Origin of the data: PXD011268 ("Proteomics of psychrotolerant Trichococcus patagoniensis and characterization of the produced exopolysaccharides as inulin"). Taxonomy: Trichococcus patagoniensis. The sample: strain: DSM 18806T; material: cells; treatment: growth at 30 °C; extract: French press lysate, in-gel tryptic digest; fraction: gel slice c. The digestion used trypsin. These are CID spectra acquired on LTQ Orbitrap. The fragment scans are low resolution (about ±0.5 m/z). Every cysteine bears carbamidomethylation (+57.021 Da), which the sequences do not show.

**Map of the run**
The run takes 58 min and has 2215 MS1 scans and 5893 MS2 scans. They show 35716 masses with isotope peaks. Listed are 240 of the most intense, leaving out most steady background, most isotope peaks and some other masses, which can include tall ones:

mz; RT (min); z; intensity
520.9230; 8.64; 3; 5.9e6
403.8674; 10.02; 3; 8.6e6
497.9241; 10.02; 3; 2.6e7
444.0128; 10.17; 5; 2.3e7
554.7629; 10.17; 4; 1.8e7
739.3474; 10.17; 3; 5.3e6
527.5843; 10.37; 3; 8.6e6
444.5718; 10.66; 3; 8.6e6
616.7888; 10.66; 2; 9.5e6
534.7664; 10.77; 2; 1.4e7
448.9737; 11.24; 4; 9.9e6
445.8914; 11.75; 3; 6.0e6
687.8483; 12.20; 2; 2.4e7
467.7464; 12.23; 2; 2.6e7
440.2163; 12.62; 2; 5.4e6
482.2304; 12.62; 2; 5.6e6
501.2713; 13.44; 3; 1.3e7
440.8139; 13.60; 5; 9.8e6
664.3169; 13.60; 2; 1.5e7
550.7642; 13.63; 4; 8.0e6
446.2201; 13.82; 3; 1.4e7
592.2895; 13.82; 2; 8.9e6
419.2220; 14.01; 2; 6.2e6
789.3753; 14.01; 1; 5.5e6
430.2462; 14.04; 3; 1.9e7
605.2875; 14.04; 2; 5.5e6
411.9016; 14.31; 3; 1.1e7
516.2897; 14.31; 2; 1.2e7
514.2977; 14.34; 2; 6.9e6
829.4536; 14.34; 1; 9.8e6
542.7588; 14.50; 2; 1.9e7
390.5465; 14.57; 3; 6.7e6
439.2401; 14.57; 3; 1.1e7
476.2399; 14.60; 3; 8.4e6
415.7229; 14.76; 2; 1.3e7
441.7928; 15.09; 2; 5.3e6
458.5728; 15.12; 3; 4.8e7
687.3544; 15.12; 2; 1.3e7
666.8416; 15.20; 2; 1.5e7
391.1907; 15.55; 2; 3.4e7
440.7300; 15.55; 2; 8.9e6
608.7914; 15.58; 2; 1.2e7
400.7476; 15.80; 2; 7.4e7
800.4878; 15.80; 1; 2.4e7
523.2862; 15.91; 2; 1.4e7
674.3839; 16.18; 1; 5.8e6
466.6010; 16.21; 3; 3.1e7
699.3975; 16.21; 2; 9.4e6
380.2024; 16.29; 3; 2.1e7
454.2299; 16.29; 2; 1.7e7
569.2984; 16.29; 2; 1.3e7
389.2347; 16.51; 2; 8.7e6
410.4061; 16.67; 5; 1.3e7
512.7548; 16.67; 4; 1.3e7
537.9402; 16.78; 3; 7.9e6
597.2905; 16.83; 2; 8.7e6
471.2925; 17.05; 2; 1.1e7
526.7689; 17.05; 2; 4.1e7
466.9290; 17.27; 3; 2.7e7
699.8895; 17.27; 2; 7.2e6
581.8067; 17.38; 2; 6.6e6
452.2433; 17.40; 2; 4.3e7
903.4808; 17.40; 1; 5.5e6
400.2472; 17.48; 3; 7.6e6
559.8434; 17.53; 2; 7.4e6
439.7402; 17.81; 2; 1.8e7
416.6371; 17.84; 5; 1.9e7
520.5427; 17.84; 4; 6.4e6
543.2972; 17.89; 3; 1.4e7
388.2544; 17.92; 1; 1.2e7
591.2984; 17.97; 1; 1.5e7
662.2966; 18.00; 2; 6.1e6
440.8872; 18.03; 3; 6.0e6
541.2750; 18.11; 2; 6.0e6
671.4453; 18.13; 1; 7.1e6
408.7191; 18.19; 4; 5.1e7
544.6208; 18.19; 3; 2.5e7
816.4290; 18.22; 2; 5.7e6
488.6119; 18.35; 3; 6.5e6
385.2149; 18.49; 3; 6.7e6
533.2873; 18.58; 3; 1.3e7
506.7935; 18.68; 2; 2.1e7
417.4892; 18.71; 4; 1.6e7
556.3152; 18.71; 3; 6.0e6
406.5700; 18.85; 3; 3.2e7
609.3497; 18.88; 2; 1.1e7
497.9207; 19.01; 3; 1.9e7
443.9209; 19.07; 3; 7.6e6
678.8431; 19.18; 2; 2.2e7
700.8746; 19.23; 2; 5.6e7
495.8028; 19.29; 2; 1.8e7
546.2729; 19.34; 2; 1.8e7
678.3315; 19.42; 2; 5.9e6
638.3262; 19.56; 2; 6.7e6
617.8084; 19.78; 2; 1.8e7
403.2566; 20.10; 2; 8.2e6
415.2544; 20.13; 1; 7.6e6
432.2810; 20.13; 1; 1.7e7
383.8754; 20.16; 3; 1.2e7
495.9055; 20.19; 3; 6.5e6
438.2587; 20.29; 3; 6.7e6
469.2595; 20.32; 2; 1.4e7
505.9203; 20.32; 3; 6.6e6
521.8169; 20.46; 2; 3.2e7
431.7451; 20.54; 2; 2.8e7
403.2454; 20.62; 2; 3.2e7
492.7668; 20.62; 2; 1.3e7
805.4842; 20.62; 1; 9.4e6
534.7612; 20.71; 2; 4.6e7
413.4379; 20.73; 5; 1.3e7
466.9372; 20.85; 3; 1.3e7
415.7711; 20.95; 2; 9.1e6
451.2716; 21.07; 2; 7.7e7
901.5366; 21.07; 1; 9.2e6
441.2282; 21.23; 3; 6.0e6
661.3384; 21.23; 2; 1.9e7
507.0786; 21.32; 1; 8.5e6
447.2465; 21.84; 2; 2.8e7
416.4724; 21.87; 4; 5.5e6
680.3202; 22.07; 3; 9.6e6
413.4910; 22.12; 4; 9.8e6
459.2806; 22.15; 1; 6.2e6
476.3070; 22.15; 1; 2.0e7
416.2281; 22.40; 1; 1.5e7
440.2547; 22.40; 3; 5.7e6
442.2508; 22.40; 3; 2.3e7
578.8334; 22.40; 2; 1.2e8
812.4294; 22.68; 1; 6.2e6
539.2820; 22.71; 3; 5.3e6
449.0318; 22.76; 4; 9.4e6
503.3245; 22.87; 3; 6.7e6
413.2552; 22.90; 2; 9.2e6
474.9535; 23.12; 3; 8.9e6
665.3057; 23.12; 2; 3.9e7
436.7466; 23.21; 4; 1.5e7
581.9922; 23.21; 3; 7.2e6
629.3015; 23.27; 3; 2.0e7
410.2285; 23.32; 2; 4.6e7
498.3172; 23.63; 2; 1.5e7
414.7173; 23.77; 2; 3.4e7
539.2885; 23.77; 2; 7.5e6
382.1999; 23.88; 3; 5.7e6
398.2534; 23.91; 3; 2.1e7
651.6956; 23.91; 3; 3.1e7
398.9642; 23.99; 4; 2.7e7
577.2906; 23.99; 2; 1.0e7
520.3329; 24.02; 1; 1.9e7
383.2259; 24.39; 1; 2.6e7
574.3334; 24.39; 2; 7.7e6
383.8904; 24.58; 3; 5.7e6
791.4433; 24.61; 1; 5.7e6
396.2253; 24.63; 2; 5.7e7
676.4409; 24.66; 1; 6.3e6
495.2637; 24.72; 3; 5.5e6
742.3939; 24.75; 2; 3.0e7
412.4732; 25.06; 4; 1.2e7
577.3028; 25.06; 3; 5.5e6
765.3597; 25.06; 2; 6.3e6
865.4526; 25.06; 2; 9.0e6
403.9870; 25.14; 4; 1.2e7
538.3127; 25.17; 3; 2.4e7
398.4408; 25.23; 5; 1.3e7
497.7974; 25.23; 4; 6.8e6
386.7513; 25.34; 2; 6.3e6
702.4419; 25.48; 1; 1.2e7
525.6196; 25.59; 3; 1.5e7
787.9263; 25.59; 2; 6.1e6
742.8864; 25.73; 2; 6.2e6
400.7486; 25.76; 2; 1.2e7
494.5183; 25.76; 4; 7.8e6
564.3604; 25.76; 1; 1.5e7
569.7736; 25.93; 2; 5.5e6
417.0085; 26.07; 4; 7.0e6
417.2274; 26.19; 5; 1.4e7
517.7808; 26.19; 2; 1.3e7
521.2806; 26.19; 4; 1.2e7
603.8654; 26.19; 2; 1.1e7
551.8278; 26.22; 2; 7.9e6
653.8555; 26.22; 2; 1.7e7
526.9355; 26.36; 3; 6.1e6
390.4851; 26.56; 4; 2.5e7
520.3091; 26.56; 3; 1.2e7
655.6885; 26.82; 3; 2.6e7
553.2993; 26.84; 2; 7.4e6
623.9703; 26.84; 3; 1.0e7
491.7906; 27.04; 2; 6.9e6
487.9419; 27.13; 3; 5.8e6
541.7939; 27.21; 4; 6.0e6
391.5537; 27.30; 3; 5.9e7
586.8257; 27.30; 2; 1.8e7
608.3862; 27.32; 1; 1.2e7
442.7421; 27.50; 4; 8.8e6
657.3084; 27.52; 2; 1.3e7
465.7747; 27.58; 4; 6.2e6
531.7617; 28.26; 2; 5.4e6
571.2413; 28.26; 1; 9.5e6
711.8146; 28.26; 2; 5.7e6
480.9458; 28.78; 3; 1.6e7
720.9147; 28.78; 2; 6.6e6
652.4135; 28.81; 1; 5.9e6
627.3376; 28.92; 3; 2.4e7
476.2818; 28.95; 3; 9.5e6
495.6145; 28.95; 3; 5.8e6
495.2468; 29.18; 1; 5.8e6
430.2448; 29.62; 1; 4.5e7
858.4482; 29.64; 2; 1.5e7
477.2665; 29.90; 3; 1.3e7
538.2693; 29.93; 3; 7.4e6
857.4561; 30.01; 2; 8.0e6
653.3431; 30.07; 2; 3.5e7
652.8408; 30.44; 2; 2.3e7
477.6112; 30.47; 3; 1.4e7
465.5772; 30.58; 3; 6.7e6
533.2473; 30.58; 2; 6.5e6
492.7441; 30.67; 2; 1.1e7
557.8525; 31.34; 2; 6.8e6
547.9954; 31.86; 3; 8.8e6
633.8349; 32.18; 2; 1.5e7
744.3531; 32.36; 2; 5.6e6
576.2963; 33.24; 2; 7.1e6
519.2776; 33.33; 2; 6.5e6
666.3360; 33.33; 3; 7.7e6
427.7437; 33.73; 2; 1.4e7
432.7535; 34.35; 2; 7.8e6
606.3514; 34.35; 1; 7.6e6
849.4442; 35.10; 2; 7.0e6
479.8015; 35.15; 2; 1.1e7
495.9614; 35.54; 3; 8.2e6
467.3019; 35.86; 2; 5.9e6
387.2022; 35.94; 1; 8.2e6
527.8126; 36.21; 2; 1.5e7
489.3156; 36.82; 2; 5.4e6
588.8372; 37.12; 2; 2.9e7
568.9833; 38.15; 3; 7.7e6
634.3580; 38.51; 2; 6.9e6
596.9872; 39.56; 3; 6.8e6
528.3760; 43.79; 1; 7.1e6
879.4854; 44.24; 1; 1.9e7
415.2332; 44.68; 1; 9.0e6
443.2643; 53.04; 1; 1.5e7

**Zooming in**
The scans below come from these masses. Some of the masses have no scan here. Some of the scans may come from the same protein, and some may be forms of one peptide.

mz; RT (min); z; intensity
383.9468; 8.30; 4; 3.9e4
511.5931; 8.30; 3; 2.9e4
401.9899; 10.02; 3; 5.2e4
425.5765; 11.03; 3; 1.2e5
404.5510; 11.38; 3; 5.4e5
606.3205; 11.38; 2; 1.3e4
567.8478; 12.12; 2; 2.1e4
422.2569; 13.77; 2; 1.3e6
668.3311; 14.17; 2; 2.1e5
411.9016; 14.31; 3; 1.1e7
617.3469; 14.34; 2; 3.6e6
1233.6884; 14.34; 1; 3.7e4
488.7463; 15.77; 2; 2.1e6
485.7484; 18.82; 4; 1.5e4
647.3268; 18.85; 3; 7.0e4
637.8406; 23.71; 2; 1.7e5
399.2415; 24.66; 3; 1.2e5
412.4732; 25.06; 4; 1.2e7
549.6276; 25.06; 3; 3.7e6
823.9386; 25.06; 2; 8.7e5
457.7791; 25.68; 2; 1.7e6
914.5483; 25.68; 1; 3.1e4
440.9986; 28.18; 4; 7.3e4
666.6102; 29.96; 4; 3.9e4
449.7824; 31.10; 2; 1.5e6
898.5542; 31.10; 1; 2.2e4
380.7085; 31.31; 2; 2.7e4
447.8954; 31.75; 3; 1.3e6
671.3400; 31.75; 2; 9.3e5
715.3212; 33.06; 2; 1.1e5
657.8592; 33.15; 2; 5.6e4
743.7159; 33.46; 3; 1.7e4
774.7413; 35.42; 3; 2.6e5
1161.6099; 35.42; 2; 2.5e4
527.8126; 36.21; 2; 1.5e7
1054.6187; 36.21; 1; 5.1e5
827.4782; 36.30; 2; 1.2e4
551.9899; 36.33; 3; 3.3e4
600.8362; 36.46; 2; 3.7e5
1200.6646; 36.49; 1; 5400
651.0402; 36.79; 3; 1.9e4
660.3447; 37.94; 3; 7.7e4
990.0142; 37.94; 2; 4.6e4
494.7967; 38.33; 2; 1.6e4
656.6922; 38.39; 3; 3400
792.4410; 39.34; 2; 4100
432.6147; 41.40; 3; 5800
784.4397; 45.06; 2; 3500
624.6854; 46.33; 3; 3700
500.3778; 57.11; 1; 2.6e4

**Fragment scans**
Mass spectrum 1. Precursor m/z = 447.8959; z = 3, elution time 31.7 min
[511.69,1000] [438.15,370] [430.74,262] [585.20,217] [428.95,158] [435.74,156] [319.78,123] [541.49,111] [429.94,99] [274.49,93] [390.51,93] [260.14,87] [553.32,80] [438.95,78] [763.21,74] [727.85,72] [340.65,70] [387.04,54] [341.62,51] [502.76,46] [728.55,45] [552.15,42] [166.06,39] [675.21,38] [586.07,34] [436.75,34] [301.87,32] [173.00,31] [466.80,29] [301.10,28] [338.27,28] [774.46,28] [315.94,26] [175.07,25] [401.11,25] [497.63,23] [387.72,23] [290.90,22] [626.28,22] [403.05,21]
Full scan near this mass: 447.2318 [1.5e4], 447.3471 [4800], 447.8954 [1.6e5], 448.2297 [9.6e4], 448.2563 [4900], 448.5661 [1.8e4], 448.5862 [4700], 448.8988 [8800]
Marked peaks: y2 +IK 260.14, y6 675.21, y6++ 338.27, y7 +V 774.46, y7++ 387.72, y8++ +T 438.15, y9++ +F 511.69, y10++ +F 585.20, y10+++ 390.51, b2 +DG 173.00, b3 +F 319.78, b10++ 541.49
Candidate sequences:
#1 DGFFTVN(+0.98)GKDIK (probable, 95%)
From: Glyceraldehyde-3-phosphate dehydrogenase (C8U37_105161, A0A2T5IN64)

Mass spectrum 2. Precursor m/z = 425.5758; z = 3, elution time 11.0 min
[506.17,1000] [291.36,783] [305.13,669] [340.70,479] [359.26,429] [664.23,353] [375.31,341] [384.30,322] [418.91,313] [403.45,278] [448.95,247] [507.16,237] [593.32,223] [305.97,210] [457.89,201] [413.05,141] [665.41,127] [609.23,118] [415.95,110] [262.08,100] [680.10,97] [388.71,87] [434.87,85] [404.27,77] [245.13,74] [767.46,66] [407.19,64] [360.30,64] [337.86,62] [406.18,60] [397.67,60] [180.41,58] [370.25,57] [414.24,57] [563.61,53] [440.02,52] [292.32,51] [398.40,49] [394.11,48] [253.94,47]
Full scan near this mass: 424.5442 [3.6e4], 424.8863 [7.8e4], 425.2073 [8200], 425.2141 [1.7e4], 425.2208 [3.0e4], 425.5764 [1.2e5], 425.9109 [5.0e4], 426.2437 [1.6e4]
Marked peaks: none made
Candidate sequences: unidentified

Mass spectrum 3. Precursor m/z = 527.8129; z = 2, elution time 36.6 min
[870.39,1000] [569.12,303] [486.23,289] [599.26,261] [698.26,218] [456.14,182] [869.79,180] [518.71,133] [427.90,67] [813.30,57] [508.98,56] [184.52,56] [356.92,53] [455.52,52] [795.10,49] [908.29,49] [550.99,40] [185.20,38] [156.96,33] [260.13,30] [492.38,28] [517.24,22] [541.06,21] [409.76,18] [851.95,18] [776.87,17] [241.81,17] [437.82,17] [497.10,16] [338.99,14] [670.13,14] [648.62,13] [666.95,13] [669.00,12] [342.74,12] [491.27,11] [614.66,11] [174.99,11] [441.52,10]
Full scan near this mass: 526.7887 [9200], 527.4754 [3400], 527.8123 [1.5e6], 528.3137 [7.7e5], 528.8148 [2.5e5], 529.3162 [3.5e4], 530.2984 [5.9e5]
Marked peaks: y2 +LK 260.13, y4 +PE 486.23, y5 +L 599.26, y6 +V 698.26, y7 +D 813.30, y8 +G 870.39, y9++ +I 492.38, b2 +AI 185.20, b4 +GD 356.92, b5 +V 456.14, b6 +L 569.12, b9 +PEL 908.29, a2 156.96, prec-H2O++ 518.71
Candidate sequences:
#1 AIGDVLPELK (secure, 99%)
From: Glyceraldehyde-3-phosphate dehydrogenase (C8U37_105161, A0A2T5IN64)

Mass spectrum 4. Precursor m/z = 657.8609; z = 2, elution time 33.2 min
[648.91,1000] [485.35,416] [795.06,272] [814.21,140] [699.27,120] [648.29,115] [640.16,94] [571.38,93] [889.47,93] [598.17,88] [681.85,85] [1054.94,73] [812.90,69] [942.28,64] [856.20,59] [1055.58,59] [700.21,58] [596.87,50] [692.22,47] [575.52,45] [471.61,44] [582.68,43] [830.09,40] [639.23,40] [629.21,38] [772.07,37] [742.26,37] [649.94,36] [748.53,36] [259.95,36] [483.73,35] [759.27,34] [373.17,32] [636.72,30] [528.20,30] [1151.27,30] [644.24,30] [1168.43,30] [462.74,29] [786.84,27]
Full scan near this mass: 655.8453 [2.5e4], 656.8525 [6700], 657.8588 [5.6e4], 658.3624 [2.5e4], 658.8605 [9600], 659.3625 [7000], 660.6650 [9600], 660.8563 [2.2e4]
Marked peaks: y4 485.35, y5 +L 598.17, y6 +T 699.27, y7 +D 814.21, y8 +Q 942.28, y8++ 471.61, y9++ +L 528.20, b3 +QML 373.17, b7 830.09, b10-NH3 1151.27, prec-H2O++ 648.91
Candidate sequences:
#1 QMLQDTLPQLK (secure, 99%)
From: Metallophosphoesterase (C8U37_10740, A0A2T5ILI5)

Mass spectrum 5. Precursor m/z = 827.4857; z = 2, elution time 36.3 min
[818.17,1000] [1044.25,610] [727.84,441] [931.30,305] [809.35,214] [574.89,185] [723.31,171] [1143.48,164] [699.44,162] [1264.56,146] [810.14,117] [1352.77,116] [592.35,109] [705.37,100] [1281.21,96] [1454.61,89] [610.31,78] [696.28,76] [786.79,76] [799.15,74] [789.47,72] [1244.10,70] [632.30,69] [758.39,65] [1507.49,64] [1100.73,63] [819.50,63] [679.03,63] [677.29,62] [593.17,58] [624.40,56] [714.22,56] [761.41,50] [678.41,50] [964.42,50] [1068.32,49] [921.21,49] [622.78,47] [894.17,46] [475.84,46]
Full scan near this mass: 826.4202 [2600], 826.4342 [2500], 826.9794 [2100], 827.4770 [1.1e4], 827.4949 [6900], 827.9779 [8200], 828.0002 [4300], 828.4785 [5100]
Marked peaks: y9 931.30, y10 +L 1044.25, y11 +V 1143.48, y12++ +T 622.78, y14 +PL 1454.61, y14++ 727.84, b6 610.31, b7 +L 723.31, b9 +GN 894.17, b11 +SS 1068.32, b13 +NV 1281.21, b6-H2O 592.35, b7-H2O 705.37, b10-NH3 964.42, b13-NH3 1264.56, prec-H2O++ 818.17
Candidate sequences:
#1 QAPLTVLGNSSNVIIK (secure, 99%)
From: UDP-N-acetylenolpyruvoylglucosamine reductase (murB, A0A2T5IMT9)

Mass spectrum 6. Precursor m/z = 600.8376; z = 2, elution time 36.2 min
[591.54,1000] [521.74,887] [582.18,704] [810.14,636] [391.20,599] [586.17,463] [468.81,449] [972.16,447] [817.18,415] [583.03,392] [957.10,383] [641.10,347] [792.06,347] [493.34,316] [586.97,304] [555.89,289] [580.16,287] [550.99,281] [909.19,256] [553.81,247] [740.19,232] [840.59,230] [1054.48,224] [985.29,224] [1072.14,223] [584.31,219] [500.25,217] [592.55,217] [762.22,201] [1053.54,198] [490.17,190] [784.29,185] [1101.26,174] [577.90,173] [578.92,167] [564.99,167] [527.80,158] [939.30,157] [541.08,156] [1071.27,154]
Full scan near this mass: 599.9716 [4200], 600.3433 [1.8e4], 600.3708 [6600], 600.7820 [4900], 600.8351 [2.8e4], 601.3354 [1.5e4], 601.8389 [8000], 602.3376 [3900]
Marked peaks: y3 +FPK 391.20, y4 +V 490.17, y7 +DVL 817.18, y9 +PA 985.29, y9++ 493.34, y10++ +G 521.74, b9 810.14, b10 +F 957.10, b11 +P 1054.48, b7-H2O 580.16, b10-H2O 939.30, prec-H2O++ 591.54
Candidate sequences:
#1 TGGPADVLVFPK (secure, 99%)
From: UDP-N-acetylenolpyruvoylglucosamine reductase (murB, A0A2T5IMT9)

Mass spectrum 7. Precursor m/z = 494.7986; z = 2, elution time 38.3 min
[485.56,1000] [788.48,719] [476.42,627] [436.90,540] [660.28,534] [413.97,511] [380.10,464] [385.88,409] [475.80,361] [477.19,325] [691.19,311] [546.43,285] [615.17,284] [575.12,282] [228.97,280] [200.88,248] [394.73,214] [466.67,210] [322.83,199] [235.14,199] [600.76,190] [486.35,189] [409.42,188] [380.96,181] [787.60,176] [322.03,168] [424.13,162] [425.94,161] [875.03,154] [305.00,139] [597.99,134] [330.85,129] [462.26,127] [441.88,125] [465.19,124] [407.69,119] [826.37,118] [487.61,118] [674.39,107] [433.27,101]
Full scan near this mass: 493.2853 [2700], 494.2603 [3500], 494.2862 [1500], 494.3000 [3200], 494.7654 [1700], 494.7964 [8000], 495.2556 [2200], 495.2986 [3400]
Marked peaks: y4 462.26, y5 +L 575.12, y6 +V 674.39, y7 +N 788.48, y7++ 394.73, b2 +LS 200.88, b4 +NV 413.97, b6 +LA 597.99, prec-H2O++ 485.56
Candidate sequences:
#1 LSNVLAMIK (secure, 99%)
From: NAD(P)-dependent dehydrogenase (Short-subunit alcohol dehydrogenase family) (C8U37_10678, A0A2T5IMF7)

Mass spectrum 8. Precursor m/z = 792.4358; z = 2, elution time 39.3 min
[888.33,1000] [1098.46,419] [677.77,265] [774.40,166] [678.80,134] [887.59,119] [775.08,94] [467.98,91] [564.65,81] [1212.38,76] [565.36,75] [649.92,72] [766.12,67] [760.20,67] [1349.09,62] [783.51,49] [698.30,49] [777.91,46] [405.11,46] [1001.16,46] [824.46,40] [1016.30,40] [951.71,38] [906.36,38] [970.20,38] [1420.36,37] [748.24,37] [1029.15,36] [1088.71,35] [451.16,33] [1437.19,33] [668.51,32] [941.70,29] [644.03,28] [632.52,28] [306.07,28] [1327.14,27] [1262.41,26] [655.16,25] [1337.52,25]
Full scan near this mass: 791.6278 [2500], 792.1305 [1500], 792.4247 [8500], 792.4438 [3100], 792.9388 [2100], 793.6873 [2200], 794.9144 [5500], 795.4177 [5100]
Marked peaks: y8 888.33, y10 +PI 1098.46, y11 +N 1212.38, b8 906.36, y7-NH3 774.40, b4-H2O 467.98, b7-H2O 775.08, b11-NH3 1262.41
Candidate sequences:
#1 EQNNPIPILM(+15.99)LSAK (probable, 90%)
From: DNA-binding response OmpR family regulator (C8U37_1136, A0A2T5IID4)

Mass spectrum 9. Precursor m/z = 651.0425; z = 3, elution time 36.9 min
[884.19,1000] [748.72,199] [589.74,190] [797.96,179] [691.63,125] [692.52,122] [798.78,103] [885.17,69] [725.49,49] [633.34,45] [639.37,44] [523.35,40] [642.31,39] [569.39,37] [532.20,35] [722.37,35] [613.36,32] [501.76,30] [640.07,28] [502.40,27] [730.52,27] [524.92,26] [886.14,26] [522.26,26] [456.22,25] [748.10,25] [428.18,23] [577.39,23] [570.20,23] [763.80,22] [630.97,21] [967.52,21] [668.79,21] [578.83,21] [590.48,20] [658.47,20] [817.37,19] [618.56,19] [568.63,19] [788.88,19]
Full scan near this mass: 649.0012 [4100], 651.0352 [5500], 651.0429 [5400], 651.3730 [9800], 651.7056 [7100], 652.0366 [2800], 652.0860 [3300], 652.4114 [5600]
Marked peaks: y5 502.40, y7 +LD 730.52, y13++ 691.63, y14++ +L 748.72, y15++ +V 797.96, y17++ +GD 884.19, y17+++ 589.74, b6 569.39, b14++ 725.49
Candidate sequences:
#1 AIGDVLPELKGKLDGAAQR (probable, 90%)
From: Glyceraldehyde-3-phosphate dehydrogenase (C8U37_105161, A0A2T5IN64)

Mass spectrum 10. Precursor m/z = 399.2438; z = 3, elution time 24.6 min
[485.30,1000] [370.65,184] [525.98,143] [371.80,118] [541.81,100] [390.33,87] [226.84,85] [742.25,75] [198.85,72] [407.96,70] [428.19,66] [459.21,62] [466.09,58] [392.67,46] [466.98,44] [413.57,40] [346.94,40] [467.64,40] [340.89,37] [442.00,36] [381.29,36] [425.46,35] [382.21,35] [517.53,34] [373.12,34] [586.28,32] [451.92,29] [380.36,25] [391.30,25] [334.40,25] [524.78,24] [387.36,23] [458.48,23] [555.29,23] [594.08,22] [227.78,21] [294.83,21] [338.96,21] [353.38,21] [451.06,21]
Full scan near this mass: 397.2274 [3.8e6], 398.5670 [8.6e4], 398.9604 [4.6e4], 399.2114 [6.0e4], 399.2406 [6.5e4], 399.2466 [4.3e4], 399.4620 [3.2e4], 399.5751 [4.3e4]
Marked peaks: y6 742.25, y7++ +L 428.19, y8++ +N 485.30, y9++ +L 541.81, b2 +LL 226.84, b3 +N 340.89
Candidate sequences:
#1 LLNLPQDVKR (secure, 98%)
From: Chromosome segregation DNA-binding protein (C8U37_11311, A0A2T5IIF8)

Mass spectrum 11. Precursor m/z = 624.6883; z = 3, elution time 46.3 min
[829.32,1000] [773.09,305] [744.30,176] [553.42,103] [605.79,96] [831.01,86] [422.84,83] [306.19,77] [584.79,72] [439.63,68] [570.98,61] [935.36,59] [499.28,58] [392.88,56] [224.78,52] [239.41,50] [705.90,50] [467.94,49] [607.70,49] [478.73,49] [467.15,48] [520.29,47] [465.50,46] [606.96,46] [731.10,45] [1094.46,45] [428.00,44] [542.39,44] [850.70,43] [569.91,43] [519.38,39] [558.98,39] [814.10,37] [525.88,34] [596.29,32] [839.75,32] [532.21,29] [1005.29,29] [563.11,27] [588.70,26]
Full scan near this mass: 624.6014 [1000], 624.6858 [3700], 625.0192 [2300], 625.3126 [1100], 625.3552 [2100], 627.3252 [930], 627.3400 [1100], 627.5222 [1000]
Marked peaks: y8++ 465.50, y13++ 744.30, y14++ +G 773.09, y15++ +L 829.32, y15+++ 553.42
Candidate sequences:
#1 TLLGLNDESLISELAKR (probable, 90%)
From: Chromosome segregation DNA-binding protein (C8U37_11311, A0A2T5IIF8)

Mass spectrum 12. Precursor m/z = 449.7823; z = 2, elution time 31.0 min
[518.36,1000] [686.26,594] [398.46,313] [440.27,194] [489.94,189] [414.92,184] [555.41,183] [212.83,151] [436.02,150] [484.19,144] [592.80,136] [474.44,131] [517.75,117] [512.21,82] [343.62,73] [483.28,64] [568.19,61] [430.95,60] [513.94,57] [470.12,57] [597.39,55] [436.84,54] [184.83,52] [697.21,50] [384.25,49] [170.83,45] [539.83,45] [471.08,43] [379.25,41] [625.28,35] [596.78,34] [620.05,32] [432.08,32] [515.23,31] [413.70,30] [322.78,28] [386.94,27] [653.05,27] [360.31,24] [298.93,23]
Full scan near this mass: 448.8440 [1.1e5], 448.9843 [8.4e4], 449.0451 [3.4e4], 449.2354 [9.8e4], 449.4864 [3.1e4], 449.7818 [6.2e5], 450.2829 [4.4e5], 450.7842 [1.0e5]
Marked peaks: y4 484.19, y5 +A 555.41, y6 +M 686.26, y6++ 343.62, b2 +VL 212.83, b4 +MA 414.92, b5 +P 512.21
Candidate sequences:
#1 VLMAPVLR (probable, 90%)
From: Uncharacterized protein (AIM24 family) (C8U37_11827, A0A2T5IEH8)

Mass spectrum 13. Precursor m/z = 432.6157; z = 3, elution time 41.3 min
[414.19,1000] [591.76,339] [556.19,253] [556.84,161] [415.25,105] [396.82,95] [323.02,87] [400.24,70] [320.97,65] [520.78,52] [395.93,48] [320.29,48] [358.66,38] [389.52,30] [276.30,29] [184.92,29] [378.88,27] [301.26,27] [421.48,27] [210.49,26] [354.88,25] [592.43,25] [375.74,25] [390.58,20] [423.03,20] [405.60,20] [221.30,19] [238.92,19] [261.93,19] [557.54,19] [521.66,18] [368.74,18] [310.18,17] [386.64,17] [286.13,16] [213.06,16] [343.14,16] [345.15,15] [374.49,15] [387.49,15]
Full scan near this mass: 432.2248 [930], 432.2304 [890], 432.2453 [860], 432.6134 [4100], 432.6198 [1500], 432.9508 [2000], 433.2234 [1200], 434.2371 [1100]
Marked peaks: y9++ 520.78, y10++ +A 556.19, y11++ +A 591.76
Candidate sequences:
#1 LAAPLDLLITKK (probable, 90%)
From: Putative phosphoribosyltransferase (C8U37_1052, A0A2T5IMQ7)

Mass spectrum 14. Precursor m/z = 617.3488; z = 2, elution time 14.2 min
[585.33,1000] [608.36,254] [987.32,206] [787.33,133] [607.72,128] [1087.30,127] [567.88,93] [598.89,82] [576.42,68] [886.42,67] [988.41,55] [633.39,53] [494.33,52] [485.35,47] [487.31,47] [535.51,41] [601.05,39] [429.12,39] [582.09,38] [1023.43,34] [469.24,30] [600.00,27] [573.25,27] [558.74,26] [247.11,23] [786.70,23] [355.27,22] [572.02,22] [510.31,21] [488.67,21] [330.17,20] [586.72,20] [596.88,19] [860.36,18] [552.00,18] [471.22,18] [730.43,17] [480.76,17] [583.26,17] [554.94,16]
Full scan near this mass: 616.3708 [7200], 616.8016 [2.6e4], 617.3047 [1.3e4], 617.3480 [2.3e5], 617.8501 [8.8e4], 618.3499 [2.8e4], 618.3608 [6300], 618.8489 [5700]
Marked peaks: y4 487.31, y7 +GDK 787.33, y8 +V 886.42, y9 +T 987.32, y9++ 494.33, y10++ +M(+15.99) 567.88, b2 +VM(+15.99) 247.11, b10 1087.30, y4-H2O 469.24, b4-H2O 429.12, b6-H2O 601.05, prec-H2O++ 608.36
Candidate sequences:
#1 VM(+15.99)TVGDKQLVK (secure, 99%)
From: Glyceraldehyde-3-phosphate dehydrogenase (C8U37_105161, A0A2T5IN64)

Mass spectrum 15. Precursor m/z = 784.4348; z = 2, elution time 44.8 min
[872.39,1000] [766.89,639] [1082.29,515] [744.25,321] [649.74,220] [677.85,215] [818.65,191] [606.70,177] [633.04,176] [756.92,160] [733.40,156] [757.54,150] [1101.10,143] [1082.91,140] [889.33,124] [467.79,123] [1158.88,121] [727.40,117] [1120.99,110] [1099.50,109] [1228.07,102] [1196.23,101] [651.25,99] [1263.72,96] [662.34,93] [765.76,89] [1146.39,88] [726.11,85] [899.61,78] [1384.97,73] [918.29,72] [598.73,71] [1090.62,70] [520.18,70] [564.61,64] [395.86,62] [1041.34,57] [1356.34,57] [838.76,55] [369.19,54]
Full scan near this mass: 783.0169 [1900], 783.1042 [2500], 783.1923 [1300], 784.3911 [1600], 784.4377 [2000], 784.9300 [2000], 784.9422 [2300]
Marked peaks: y6 662.34, y8 +PI 872.39, y10 +PI 1082.29, y11++ +N 598.73, b11 1263.72, b8-NH3 889.33
Candidate sequences:
#1 EQNNPIPILMLSAK (probable, 90%)
From: DNA-binding response OmpR family regulator (C8U37_1136, A0A2T5IID4)

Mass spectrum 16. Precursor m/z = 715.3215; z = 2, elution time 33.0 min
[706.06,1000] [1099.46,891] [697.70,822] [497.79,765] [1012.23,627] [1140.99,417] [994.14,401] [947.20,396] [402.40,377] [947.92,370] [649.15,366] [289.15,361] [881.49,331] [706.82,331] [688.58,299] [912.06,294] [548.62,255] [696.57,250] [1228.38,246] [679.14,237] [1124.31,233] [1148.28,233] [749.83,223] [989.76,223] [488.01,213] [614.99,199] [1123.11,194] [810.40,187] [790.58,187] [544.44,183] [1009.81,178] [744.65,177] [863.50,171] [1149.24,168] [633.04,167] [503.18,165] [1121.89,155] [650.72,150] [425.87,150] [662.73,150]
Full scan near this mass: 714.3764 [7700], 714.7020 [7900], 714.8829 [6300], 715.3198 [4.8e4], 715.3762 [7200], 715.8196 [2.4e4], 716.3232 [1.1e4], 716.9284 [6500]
Marked peaks: y3 +GGR 289.15, y4 +L 402.40, y6 +FF 696.57, y7 +N 810.40, y9 +SD 1012.23, y10 +S 1099.46, y11 +E 1228.38, y11++ 614.99, b8 881.49, b5-NH3 488.01, b10-NH3 1124.31, prec-H2O++ 706.06
Candidate sequences:
#1 SNESSDNFFLGGR (secure, 99%)
From: Sodium/proline symporter (C8U37_10536, A0A2T5IMU8)

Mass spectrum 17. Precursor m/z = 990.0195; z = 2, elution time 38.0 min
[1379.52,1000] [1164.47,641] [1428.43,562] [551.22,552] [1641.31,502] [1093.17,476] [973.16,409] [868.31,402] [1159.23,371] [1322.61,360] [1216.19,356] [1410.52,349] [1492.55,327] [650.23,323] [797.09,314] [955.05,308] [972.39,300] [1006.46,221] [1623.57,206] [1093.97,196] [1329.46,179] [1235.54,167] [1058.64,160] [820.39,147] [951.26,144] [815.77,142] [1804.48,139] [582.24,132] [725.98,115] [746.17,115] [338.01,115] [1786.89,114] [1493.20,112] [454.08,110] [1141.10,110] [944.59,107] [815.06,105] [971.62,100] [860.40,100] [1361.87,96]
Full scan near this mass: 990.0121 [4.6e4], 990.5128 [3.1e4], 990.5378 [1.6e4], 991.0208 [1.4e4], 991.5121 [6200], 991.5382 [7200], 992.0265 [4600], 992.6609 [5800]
Marked peaks: y2 +YR 338.01, y4 +NV 551.22, y5 +V 650.23, y7 +GL 820.39, y9 +GE 1006.46, y10 +S 1093.17, y11 +A 1164.47, y12 +A 1235.54, y13 +S 1322.61, y14 +G 1379.52, y15 +L 1492.55, b9 815.06, b11 +AS 973.16, b13 +GE 1159.23, b14 +G 1216.19, b15 +L 1329.46, b16 +V 1428.43, y6-NH3 746.17, b6-H2O 582.24, b9-H2O 797.09, b10-H2O 868.31, b16-H2O 1410.52, b18-H2O 1623.57, b19-H2O 1786.89, y10 isotope 1093.97
Candidate sequences:
#1 SGQTLLGSAASGEGLVNVYR (secure, 99%)
From: Uncharacterized protein (AIM24 family) (C8U37_11827, A0A2T5IEH8)

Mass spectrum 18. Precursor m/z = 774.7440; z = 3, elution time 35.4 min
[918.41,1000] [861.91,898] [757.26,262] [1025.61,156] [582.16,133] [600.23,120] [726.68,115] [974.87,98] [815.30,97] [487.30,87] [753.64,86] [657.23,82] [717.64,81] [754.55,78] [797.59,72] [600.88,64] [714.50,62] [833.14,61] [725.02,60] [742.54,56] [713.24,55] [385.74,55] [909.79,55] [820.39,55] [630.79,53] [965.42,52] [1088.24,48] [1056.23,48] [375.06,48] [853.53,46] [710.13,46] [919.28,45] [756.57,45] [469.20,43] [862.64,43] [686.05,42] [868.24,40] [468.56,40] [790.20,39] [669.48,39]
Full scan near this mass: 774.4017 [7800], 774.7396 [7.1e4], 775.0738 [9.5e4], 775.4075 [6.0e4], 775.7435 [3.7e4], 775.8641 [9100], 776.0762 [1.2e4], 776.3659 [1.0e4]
Marked peaks: y18++ 861.91, y19++ +L 918.41, y20++ +L 974.87, y21++ +T 1025.61, y22+++ +Q 726.68, b5 487.30, b6 +L 600.23, b7 +G 657.23, b9 +SA 815.30, b5-H2O 469.20, b6-H2O or y11++ 582.16
Candidate sequences:
#1 SGQTLLGSAASGEGLVNVYRGTGK (probable, 90%)
From: Uncharacterized protein (AIM24 family) (C8U37_11827, A0A2T5IEH8)

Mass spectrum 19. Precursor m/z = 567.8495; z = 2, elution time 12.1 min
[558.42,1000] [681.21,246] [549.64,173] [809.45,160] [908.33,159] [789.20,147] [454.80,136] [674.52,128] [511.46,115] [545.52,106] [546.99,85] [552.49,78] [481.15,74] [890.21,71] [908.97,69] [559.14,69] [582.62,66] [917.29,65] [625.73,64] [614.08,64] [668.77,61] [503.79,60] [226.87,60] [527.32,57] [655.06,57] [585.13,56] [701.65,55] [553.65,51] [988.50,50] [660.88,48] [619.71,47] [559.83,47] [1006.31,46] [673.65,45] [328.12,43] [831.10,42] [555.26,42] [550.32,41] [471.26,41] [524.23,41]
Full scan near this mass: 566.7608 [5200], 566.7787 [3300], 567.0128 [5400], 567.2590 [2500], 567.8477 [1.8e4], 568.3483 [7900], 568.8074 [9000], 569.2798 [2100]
Marked peaks: y6 681.21, y7 +K 809.45, y8 +V 908.33, y8++ 454.80, b6 674.52, b7 +D 789.20, b8 +K 917.29, b9 +A 988.50, y3-H2O 328.12, y9++ or b5 511.46, prec-H2O++ 558.42
Candidate sequences:
#1 IIVKGYDKAK (secure, 99%)
From: Large ribosomal subunit protein uL6 (rplF, A0A2T5IP81)

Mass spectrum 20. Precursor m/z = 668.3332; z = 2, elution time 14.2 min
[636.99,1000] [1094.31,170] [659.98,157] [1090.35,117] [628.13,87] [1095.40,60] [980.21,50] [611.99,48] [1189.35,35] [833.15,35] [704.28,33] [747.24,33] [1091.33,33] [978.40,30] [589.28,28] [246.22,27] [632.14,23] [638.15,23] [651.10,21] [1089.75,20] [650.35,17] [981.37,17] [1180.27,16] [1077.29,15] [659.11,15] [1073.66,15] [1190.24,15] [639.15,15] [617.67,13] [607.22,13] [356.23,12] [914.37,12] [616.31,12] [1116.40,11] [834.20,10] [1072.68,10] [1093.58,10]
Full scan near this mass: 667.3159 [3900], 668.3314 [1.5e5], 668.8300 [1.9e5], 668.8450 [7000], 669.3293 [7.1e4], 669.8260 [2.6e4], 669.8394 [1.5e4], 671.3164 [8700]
Marked peaks: y2 +VK 246.22, y5 +NND 589.28, y6 +D 704.28, y7 +E 833.15, y8 +F 980.21, y9 +N 1094.31, y10++ +K 611.99, b5 632.14, b6 +D 747.24, b9 +NND 1090.35, b10 +V 1189.35, y7 isotope 834.20, y8 isotope 981.37, b9 isotope 1091.33, y9 isotope 1095.40, b10 isotope 1190.24
Candidate sequences:
#1 IKNFEDNNDVK (secure, 99%)
From: Uncharacterized protein (AIM24 family) (C8U37_11827, A0A2T5IEH8)

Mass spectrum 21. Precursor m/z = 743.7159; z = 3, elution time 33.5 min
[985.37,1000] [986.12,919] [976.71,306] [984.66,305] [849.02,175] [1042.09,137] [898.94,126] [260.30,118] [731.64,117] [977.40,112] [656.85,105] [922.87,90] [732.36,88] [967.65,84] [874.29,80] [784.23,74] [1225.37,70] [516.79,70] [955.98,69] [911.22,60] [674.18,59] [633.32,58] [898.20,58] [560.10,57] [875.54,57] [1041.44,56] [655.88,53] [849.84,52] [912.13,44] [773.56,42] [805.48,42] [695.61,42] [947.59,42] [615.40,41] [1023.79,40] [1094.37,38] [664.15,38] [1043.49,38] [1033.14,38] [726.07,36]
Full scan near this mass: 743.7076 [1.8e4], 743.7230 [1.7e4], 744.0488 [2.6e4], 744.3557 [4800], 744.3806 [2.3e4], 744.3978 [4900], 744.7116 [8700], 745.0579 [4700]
Marked peaks: y2 +IK 260.30, y5 +GKD 560.10, y6 +N 674.18, y8 +TV 874.29, y11 +GFF 1225.37, y14++ +VKD 784.23, y15++ +E 849.02, y16++ +V 898.94, y17++ +D 955.98, y18++ +G 984.66, y18+++ 656.85, y19++ +N 1041.44, b18++ 985.37, b19++ +I 1042.09, b18-H2O++ or b18-NH3++ 976.71
Candidate sequences:
#1 FNGDVEVKDGFFTVNGKDIK (secure, 99%)
From: Glyceraldehyde-3-phosphate dehydrogenase (C8U37_105161, A0A2T5IN64)

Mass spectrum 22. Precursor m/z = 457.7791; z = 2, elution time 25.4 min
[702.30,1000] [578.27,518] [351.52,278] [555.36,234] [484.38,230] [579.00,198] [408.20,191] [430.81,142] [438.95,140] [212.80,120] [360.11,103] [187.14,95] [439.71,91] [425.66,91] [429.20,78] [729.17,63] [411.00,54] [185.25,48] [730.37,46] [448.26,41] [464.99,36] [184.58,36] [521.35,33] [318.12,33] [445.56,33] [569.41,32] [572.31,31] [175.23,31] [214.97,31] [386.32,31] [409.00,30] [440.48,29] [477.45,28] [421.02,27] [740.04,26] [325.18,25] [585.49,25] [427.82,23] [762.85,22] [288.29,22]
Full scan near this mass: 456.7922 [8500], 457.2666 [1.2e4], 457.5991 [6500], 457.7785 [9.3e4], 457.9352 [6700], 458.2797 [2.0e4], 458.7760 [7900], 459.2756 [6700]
Relative to scan 12, the neutral mass is about 15.99 Da heavier. Recurring here: that scan's b2, y4 and y5. Moved by the same mass, divided by the ion's charge: that scan's y6 to 702.30, y6++ to 351.52.
Marked peaks: y1 +R 175.23, y2 +L 288.29, y4 +PV 484.38, y5 +A 555.36, y6 +M(+15.99) 702.30, y6++ 351.52, y7++ +L 408.20, b2 +VL 212.80, b3 +M(+15.99) 360.11
Candidate sequences:
#1 VLM(+15.99)APVLR (secure, 99%)
From: Uncharacterized protein (AIM24 family) (C8U37_11827, A0A2T5IEH8)

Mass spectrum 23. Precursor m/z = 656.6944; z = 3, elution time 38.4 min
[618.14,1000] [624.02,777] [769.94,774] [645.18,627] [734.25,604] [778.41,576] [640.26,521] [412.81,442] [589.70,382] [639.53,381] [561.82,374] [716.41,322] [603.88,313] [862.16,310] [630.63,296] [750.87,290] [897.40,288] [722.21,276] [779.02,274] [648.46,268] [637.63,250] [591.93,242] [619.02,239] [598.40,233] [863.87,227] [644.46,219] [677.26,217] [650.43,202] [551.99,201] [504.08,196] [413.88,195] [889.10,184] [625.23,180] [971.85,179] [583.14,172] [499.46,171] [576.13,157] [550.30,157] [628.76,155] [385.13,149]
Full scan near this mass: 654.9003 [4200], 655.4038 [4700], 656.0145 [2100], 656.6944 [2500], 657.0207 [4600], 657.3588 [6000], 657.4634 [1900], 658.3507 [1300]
Marked peaks: y6 677.26, y7 +G 734.25, y12++ 624.02, y15++ +PVI 778.41, b4 412.81, b7 +PVI 722.21, b10++ +AIT 504.08, b12++ +NI 618.14, b17++ 862.16, b18++ +A 897.40, y5 or b11++ 561.82
Candidate sequences:
#1 ANNIPVIAITNIGDNTTAR (probable, 90%)
From: RpiR family transcriptional regulator (C8U37_1174, A0A2T5IF07)

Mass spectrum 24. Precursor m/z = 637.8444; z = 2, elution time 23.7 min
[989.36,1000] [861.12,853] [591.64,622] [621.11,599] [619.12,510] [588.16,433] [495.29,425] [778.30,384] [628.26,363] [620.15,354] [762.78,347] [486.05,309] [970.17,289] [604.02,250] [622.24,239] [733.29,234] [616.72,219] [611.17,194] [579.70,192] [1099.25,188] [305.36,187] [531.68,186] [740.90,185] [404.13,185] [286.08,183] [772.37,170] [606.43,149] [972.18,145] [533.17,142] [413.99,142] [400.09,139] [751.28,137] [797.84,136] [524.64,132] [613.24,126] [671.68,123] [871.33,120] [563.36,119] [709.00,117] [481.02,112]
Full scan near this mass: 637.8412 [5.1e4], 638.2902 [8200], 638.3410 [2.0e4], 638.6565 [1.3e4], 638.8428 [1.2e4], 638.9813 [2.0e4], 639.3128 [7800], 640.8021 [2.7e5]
Marked peaks: y4 404.13, y6 +SI 604.02, y7 +E 733.29, y8 +Q 861.12, y9 +Q 989.36, y9++ 495.29, y10++ +W 588.16, b2 +VW 286.08, b3 +Q 413.99, b7 871.33, b8 +V 970.17
Candidate sequences:
#1 VWQQESIVSAK (secure, 99%)
From: DNA-binding response OmpR family regulator (C8U37_1136, A0A2T5IID4)

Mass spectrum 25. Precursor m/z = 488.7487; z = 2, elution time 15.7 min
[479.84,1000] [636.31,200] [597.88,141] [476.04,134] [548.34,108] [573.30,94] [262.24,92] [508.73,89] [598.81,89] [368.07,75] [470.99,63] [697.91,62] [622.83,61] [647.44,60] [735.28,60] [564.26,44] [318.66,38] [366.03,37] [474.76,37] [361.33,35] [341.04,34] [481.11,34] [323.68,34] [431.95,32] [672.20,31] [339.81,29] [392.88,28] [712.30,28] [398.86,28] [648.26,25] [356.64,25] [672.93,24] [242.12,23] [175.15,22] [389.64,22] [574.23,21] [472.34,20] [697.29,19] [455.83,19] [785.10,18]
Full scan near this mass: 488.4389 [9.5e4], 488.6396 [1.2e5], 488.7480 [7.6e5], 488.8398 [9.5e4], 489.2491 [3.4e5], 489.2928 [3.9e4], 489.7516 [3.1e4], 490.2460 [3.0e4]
Marked peaks: y1 +R 175.15, y2 +S 262.24, y3 +V 361.33, y4 +D 476.04, y5 +C 636.31, y5++ 318.66, y6 +V 735.28, b2 +QL 242.12, b6-H2O 697.29, prec-H2O++ 479.84
Candidate sequences:
#1 QLVCDVSR (secure, 99%)
From: Uncharacterized protein (AIM24 family) (C8U37_11827, A0A2T5IEH8)

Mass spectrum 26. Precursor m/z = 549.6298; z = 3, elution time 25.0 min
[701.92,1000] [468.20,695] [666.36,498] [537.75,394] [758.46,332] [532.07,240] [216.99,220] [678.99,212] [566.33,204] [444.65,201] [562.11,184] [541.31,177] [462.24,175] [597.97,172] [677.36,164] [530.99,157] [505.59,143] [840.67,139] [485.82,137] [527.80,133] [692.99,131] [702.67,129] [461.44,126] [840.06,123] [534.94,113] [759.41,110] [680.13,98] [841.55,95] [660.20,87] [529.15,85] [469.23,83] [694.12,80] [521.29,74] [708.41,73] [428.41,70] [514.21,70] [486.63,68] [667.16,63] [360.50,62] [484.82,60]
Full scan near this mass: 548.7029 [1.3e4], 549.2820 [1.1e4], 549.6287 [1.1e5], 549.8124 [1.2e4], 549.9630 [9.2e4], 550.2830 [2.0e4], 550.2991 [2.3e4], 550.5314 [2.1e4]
Marked peaks: y4 461.44, y5 +T 562.11, y6 +D 677.36, y8++ +KY 484.82, y9++ +L 541.31, y10++ +L 597.97, y11++ +H 666.36, y12++ +A 701.92, y12+++ 468.20, y13++ +L 758.46, b5 566.33, b8++ +LKY 485.82, b12++ 708.41, y12-H2O++ 692.99
Candidate sequences:
#1 MLAHLLKYDTTQGR (secure, 99%)
From: Glyceraldehyde-3-phosphate dehydrogenase (C8U37_105161, A0A2T5IN64)

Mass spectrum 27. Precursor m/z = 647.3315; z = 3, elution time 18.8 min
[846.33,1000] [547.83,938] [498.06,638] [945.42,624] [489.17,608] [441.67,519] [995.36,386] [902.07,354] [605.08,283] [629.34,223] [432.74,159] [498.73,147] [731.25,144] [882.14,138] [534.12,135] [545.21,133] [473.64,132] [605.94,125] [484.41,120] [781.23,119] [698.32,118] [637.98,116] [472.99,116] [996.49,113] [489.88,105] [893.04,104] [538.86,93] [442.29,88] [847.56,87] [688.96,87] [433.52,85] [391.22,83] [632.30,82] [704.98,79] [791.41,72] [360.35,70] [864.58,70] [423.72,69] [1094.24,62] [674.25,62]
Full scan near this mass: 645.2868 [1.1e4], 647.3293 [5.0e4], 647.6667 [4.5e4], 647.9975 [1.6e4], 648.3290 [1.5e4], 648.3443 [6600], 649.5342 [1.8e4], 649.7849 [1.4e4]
Marked peaks: y4 360.35, y6 +NA 545.21, y7 +E 674.25, y8 +G 731.25, y9 +N(+0.98) 846.33, y9++ 423.72, y10 +V 945.42, y10++ 473.64, y17++ 902.07, b6 781.23, b6++ 391.22, b7++ +T 441.67, b8 +I 995.36, b9++ +V 547.83, b10++ +N(+0.98) 605.08, b12++ +GE 698.32, y17-H2O++ 893.04, b9-H2O++ 538.86, b8++ or b13-H2O+++ 498.06, b8 isotope 996.49
Candidate sequences:
#1 HYRPQVTIVN(+0.98)GENAAGGR (secure, 99%)
From: Metallophosphoesterase (C8U37_10740, A0A2T5ILI5)

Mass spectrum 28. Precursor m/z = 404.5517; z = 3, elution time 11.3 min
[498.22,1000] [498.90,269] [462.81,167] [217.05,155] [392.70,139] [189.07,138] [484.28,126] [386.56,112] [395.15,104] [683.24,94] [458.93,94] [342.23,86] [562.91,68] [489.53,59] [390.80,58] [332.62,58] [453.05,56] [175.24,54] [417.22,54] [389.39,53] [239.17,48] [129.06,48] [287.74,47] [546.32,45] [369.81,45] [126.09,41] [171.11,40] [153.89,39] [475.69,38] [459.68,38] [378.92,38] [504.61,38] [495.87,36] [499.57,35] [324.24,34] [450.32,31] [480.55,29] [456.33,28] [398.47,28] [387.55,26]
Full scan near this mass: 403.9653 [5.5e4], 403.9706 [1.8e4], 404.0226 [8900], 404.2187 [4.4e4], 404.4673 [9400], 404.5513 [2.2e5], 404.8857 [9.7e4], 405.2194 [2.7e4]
Marked peaks: y1 +R 175.24, y3 +IE 417.22, y4 +E 546.32, y5 +H 683.24, y5++ 342.23, y7++ +LK 462.81, y8++ +A 498.22, y9++ +E 562.91, b2 +SE 217.05, a2 189.07
Candidate sequences:
#1 SEALKHEIER (secure, 99%)
From: NAD(P)-dependent dehydrogenase (Short-subunit alcohol dehydrogenase family) (C8U37_10678, A0A2T5IMF7)

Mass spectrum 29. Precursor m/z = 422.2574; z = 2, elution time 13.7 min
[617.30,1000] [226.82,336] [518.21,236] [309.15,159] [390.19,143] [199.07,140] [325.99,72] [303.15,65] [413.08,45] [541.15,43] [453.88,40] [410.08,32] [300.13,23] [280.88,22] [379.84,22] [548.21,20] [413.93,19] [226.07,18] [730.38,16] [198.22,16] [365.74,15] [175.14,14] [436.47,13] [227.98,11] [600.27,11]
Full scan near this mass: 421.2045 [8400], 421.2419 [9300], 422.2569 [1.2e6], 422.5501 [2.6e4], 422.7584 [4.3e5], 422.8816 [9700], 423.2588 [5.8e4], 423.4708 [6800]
Marked peaks: y1 +R 175.14, y3 +GA 303.15, y4 +S 390.19, y5 +Q 518.21, y6 +V 617.30, b5 541.15, y6-H2O++ 300.13, a2 199.07, y6++ or b3-NH3 309.15
Candidate sequences:
#1 LIVQSGAR (secure, 99%)
From: UDP-N-acetylenolpyruvoylglucosamine reductase (murB, A0A2T5IMT9)

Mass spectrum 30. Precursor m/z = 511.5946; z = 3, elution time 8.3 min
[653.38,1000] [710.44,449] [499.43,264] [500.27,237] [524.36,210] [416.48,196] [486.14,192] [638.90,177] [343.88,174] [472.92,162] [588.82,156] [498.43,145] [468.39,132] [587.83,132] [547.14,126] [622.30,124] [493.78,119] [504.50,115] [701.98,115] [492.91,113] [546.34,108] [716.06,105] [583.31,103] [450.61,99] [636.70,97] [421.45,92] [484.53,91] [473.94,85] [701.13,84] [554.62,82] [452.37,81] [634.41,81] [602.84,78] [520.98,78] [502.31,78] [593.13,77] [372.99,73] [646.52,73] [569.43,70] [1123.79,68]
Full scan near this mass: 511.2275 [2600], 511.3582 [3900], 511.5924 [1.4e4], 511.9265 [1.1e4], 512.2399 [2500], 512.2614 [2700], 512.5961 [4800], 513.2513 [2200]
Marked peaks: y7++ 416.48, y9++ +TD 524.36, y10++ +E 588.82, y11++ +E 653.38, y12++ +N 710.44, b4 486.14, b11++ 636.70, y3-H2O 372.99, y4-NH3 502.31, b5-H2O 569.43
Candidate sequences:
#1 INEETDGVRKESR (secure, 99%)
From: Cell division initiation protein (C8U37_101126, A0A2T5IR43)

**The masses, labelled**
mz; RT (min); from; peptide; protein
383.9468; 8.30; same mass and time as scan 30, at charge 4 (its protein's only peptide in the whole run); INEETDGVRKESR; Cell division initiation protein (A0A2T5IR43) (rests on one peptide)
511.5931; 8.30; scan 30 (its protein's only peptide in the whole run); INEETDGVRKESR; Cell division initiation protein (A0A2T5IR43) (rests on one peptide)
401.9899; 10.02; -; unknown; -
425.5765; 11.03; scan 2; unknown; -
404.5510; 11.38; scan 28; SEALKHEIER; NAD(P)-dependent dehydrogenase (Short-subunit alcohol dehydrogenase family) (A0A2T5IMF7)
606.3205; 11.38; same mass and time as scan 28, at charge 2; SEALKHEIER; NAD(P)-dependent dehydrogenase (Short-subunit alcohol dehydrogenase family) (A0A2T5IMF7)
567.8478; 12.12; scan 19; IIVKGYDKAK; rplF
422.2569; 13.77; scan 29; LIVQSGAR; murB
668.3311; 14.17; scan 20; IKNFEDNNDVK; Uncharacterized protein (AIM24 family) (A0A2T5IEH8)
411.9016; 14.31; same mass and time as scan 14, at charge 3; VM(+15.99)TVGDKQLVK; Glyceraldehyde-3-phosphate dehydrogenase (A0A2T5IN64)
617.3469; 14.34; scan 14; VM(+15.99)TVGDKQLVK; Glyceraldehyde-3-phosphate dehydrogenase (A0A2T5IN64)
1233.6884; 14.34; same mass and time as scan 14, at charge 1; VM(+15.99)TVGDKQLVK; Glyceraldehyde-3-phosphate dehydrogenase (A0A2T5IN64)
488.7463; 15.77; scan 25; QLVCDVSR; Uncharacterized protein (AIM24 family) (A0A2T5IEH8)
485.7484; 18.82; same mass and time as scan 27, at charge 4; HYRPQVTIVN(+0.98)GENAAGGR; Metallophosphoesterase (A0A2T5ILI5)
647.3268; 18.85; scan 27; HYRPQVTIVN(+0.98)GENAAGGR; Metallophosphoesterase (A0A2T5ILI5)
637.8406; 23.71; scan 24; VWQQESIVSAK; DNA-binding response OmpR family regulator (A0A2T5IID4)
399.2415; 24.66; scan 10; LLNLPQDVKR; Chromosome segregation DNA-binding protein (A0A2T5IIF8)
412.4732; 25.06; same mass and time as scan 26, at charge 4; MLAHLLKYDTTQGR; Glyceraldehyde-3-phosphate dehydrogenase (A0A2T5IN64)
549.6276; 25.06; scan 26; MLAHLLKYDTTQGR; Glyceraldehyde-3-phosphate dehydrogenase (A0A2T5IN64)
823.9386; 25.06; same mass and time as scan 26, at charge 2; MLAHLLKYDTTQGR; Glyceraldehyde-3-phosphate dehydrogenase (A0A2T5IN64)
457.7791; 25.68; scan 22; VLM(+15.99)APVLR; Uncharacterized protein (AIM24 family) (A0A2T5IEH8)
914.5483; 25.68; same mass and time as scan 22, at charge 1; VLM(+15.99)APVLR; Uncharacterized protein (AIM24 family) (A0A2T5IEH8)
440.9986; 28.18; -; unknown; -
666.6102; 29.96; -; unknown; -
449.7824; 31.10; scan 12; VLMAPVLR; Uncharacterized protein (AIM24 family) (A0A2T5IEH8)
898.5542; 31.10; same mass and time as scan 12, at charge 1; VLMAPVLR; Uncharacterized protein (AIM24 family) (A0A2T5IEH8)
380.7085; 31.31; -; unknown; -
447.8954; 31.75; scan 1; DGFFTVN(+0.98)GKDIK; Glyceraldehyde-3-phosphate dehydrogenase (A0A2T5IN64)
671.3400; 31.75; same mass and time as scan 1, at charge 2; DGFFTVN(+0.98)GKDIK; Glyceraldehyde-3-phosphate dehydrogenase (A0A2T5IN64)
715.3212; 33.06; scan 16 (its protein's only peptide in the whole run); SNESSDNFFLGGR; Sodium/proline symporter (A0A2T5IMU8) (rests on one peptide)
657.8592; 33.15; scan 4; QMLQDTLPQLK; Metallophosphoesterase (A0A2T5ILI5)
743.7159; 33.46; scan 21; FNGDVEVKDGFFTVNGKDIK; Glyceraldehyde-3-phosphate dehydrogenase (A0A2T5IN64)
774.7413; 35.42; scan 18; SGQTLLGSAASGEGLVNVYRGTGK; Uncharacterized protein (AIM24 family) (A0A2T5IEH8)
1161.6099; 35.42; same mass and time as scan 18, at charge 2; SGQTLLGSAASGEGLVNVYRGTGK; Uncharacterized protein (AIM24 family) (A0A2T5IEH8)
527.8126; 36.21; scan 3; AIGDVLPELK; Glyceraldehyde-3-phosphate dehydrogenase (A0A2T5IN64)
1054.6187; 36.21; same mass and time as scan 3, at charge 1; AIGDVLPELK; Glyceraldehyde-3-phosphate dehydrogenase (A0A2T5IN64)
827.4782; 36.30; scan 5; QAPLTVLGNSSNVIIK; murB
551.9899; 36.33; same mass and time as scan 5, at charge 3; QAPLTVLGNSSNVIIK; murB
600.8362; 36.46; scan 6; TGGPADVLVFPK; murB
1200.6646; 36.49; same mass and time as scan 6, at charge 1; TGGPADVLVFPK; murB
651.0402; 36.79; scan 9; AIGDVLPELKGKLDGAAQR; Glyceraldehyde-3-phosphate dehydrogenase (A0A2T5IN64)
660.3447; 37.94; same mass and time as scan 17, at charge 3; SGQTLLGSAASGEGLVNVYR; Uncharacterized protein (AIM24 family) (A0A2T5IEH8)
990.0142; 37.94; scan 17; SGQTLLGSAASGEGLVNVYR; Uncharacterized protein (AIM24 family) (A0A2T5IEH8)
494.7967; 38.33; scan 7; LSNVLAMIK; NAD(P)-dependent dehydrogenase (Short-subunit alcohol dehydrogenase family) (A0A2T5IMF7)
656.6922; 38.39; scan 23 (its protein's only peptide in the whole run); ANNIPVIAITNIGDNTTAR; RpiR family transcriptional regulator (A0A2T5IF07) (rests on one peptide)
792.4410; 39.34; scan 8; EQNNPIPILM(+15.99)LSAK; DNA-binding response OmpR family regulator (A0A2T5IID4)
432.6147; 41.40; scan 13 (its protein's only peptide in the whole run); LAAPLDLLITKK; Putative phosphoribosyltransferase (A0A2T5IMQ7) (rests on one peptide)
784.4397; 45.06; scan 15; EQNNPIPILMLSAK; DNA-binding response OmpR family regulator (A0A2T5IID4)
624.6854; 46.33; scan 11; TLLGLNDESLISELAKR; Chromosome segregation DNA-binding protein (A0A2T5IIF8)
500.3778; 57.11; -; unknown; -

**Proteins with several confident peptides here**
- Scans 1, 3, 9, 14, 21 and 26: 6 peptides of Glyceraldehyde-3-phosphate dehydrogenase (C8U37_105161, A0A2T5IN64). These scans cover residues 40-73, 216-234 and 298-308 of its 333 residues.
- Scans 4 and 27: 2 peptides of Metallophosphoesterase (C8U37_10740, A0A2T5ILI5). These scans cover residues 16-26 and 28-45 of its 268 residues.
- Scans 5, 6 and 29: 3 peptides of UDP-N-acetylenolpyruvoylglucosamine reductase (murB, A0A2T5IMT9). These scans cover residues 29-40, 56-71 and 95-102 of its 304 residues.
- Scans 7 and 28: 2 peptides of NAD(P)-dependent dehydrogenase (Short-subunit alcohol dehydrogenase family) (C8U37_10678, A0A2T5IMF7). These scans cover residues 17-25 and 77-86 of its 327 residues.
- Scans 8, 15 and 24: 2 peptides of DNA-binding response OmpR family regulator (C8U37_1136, A0A2T5IID4). These scans cover residues 70-83 and 185-195 of its 230 residues.
- Scans 10 and 11: 2 peptides of Chromosome segregation DNA-binding protein (C8U37_11311, A0A2T5IIF8). These scans cover residues 169-178 and 192-208 of its 297 residues.
- Scans 12, 17, 18, 20, 22 and 25: 5 peptides of Uncharacterized protein (AIM24 family) (C8U37_11827, A0A2T5IEH8). These scans cover residues 4-14, 53-60 and 222-253 of its 253 residues.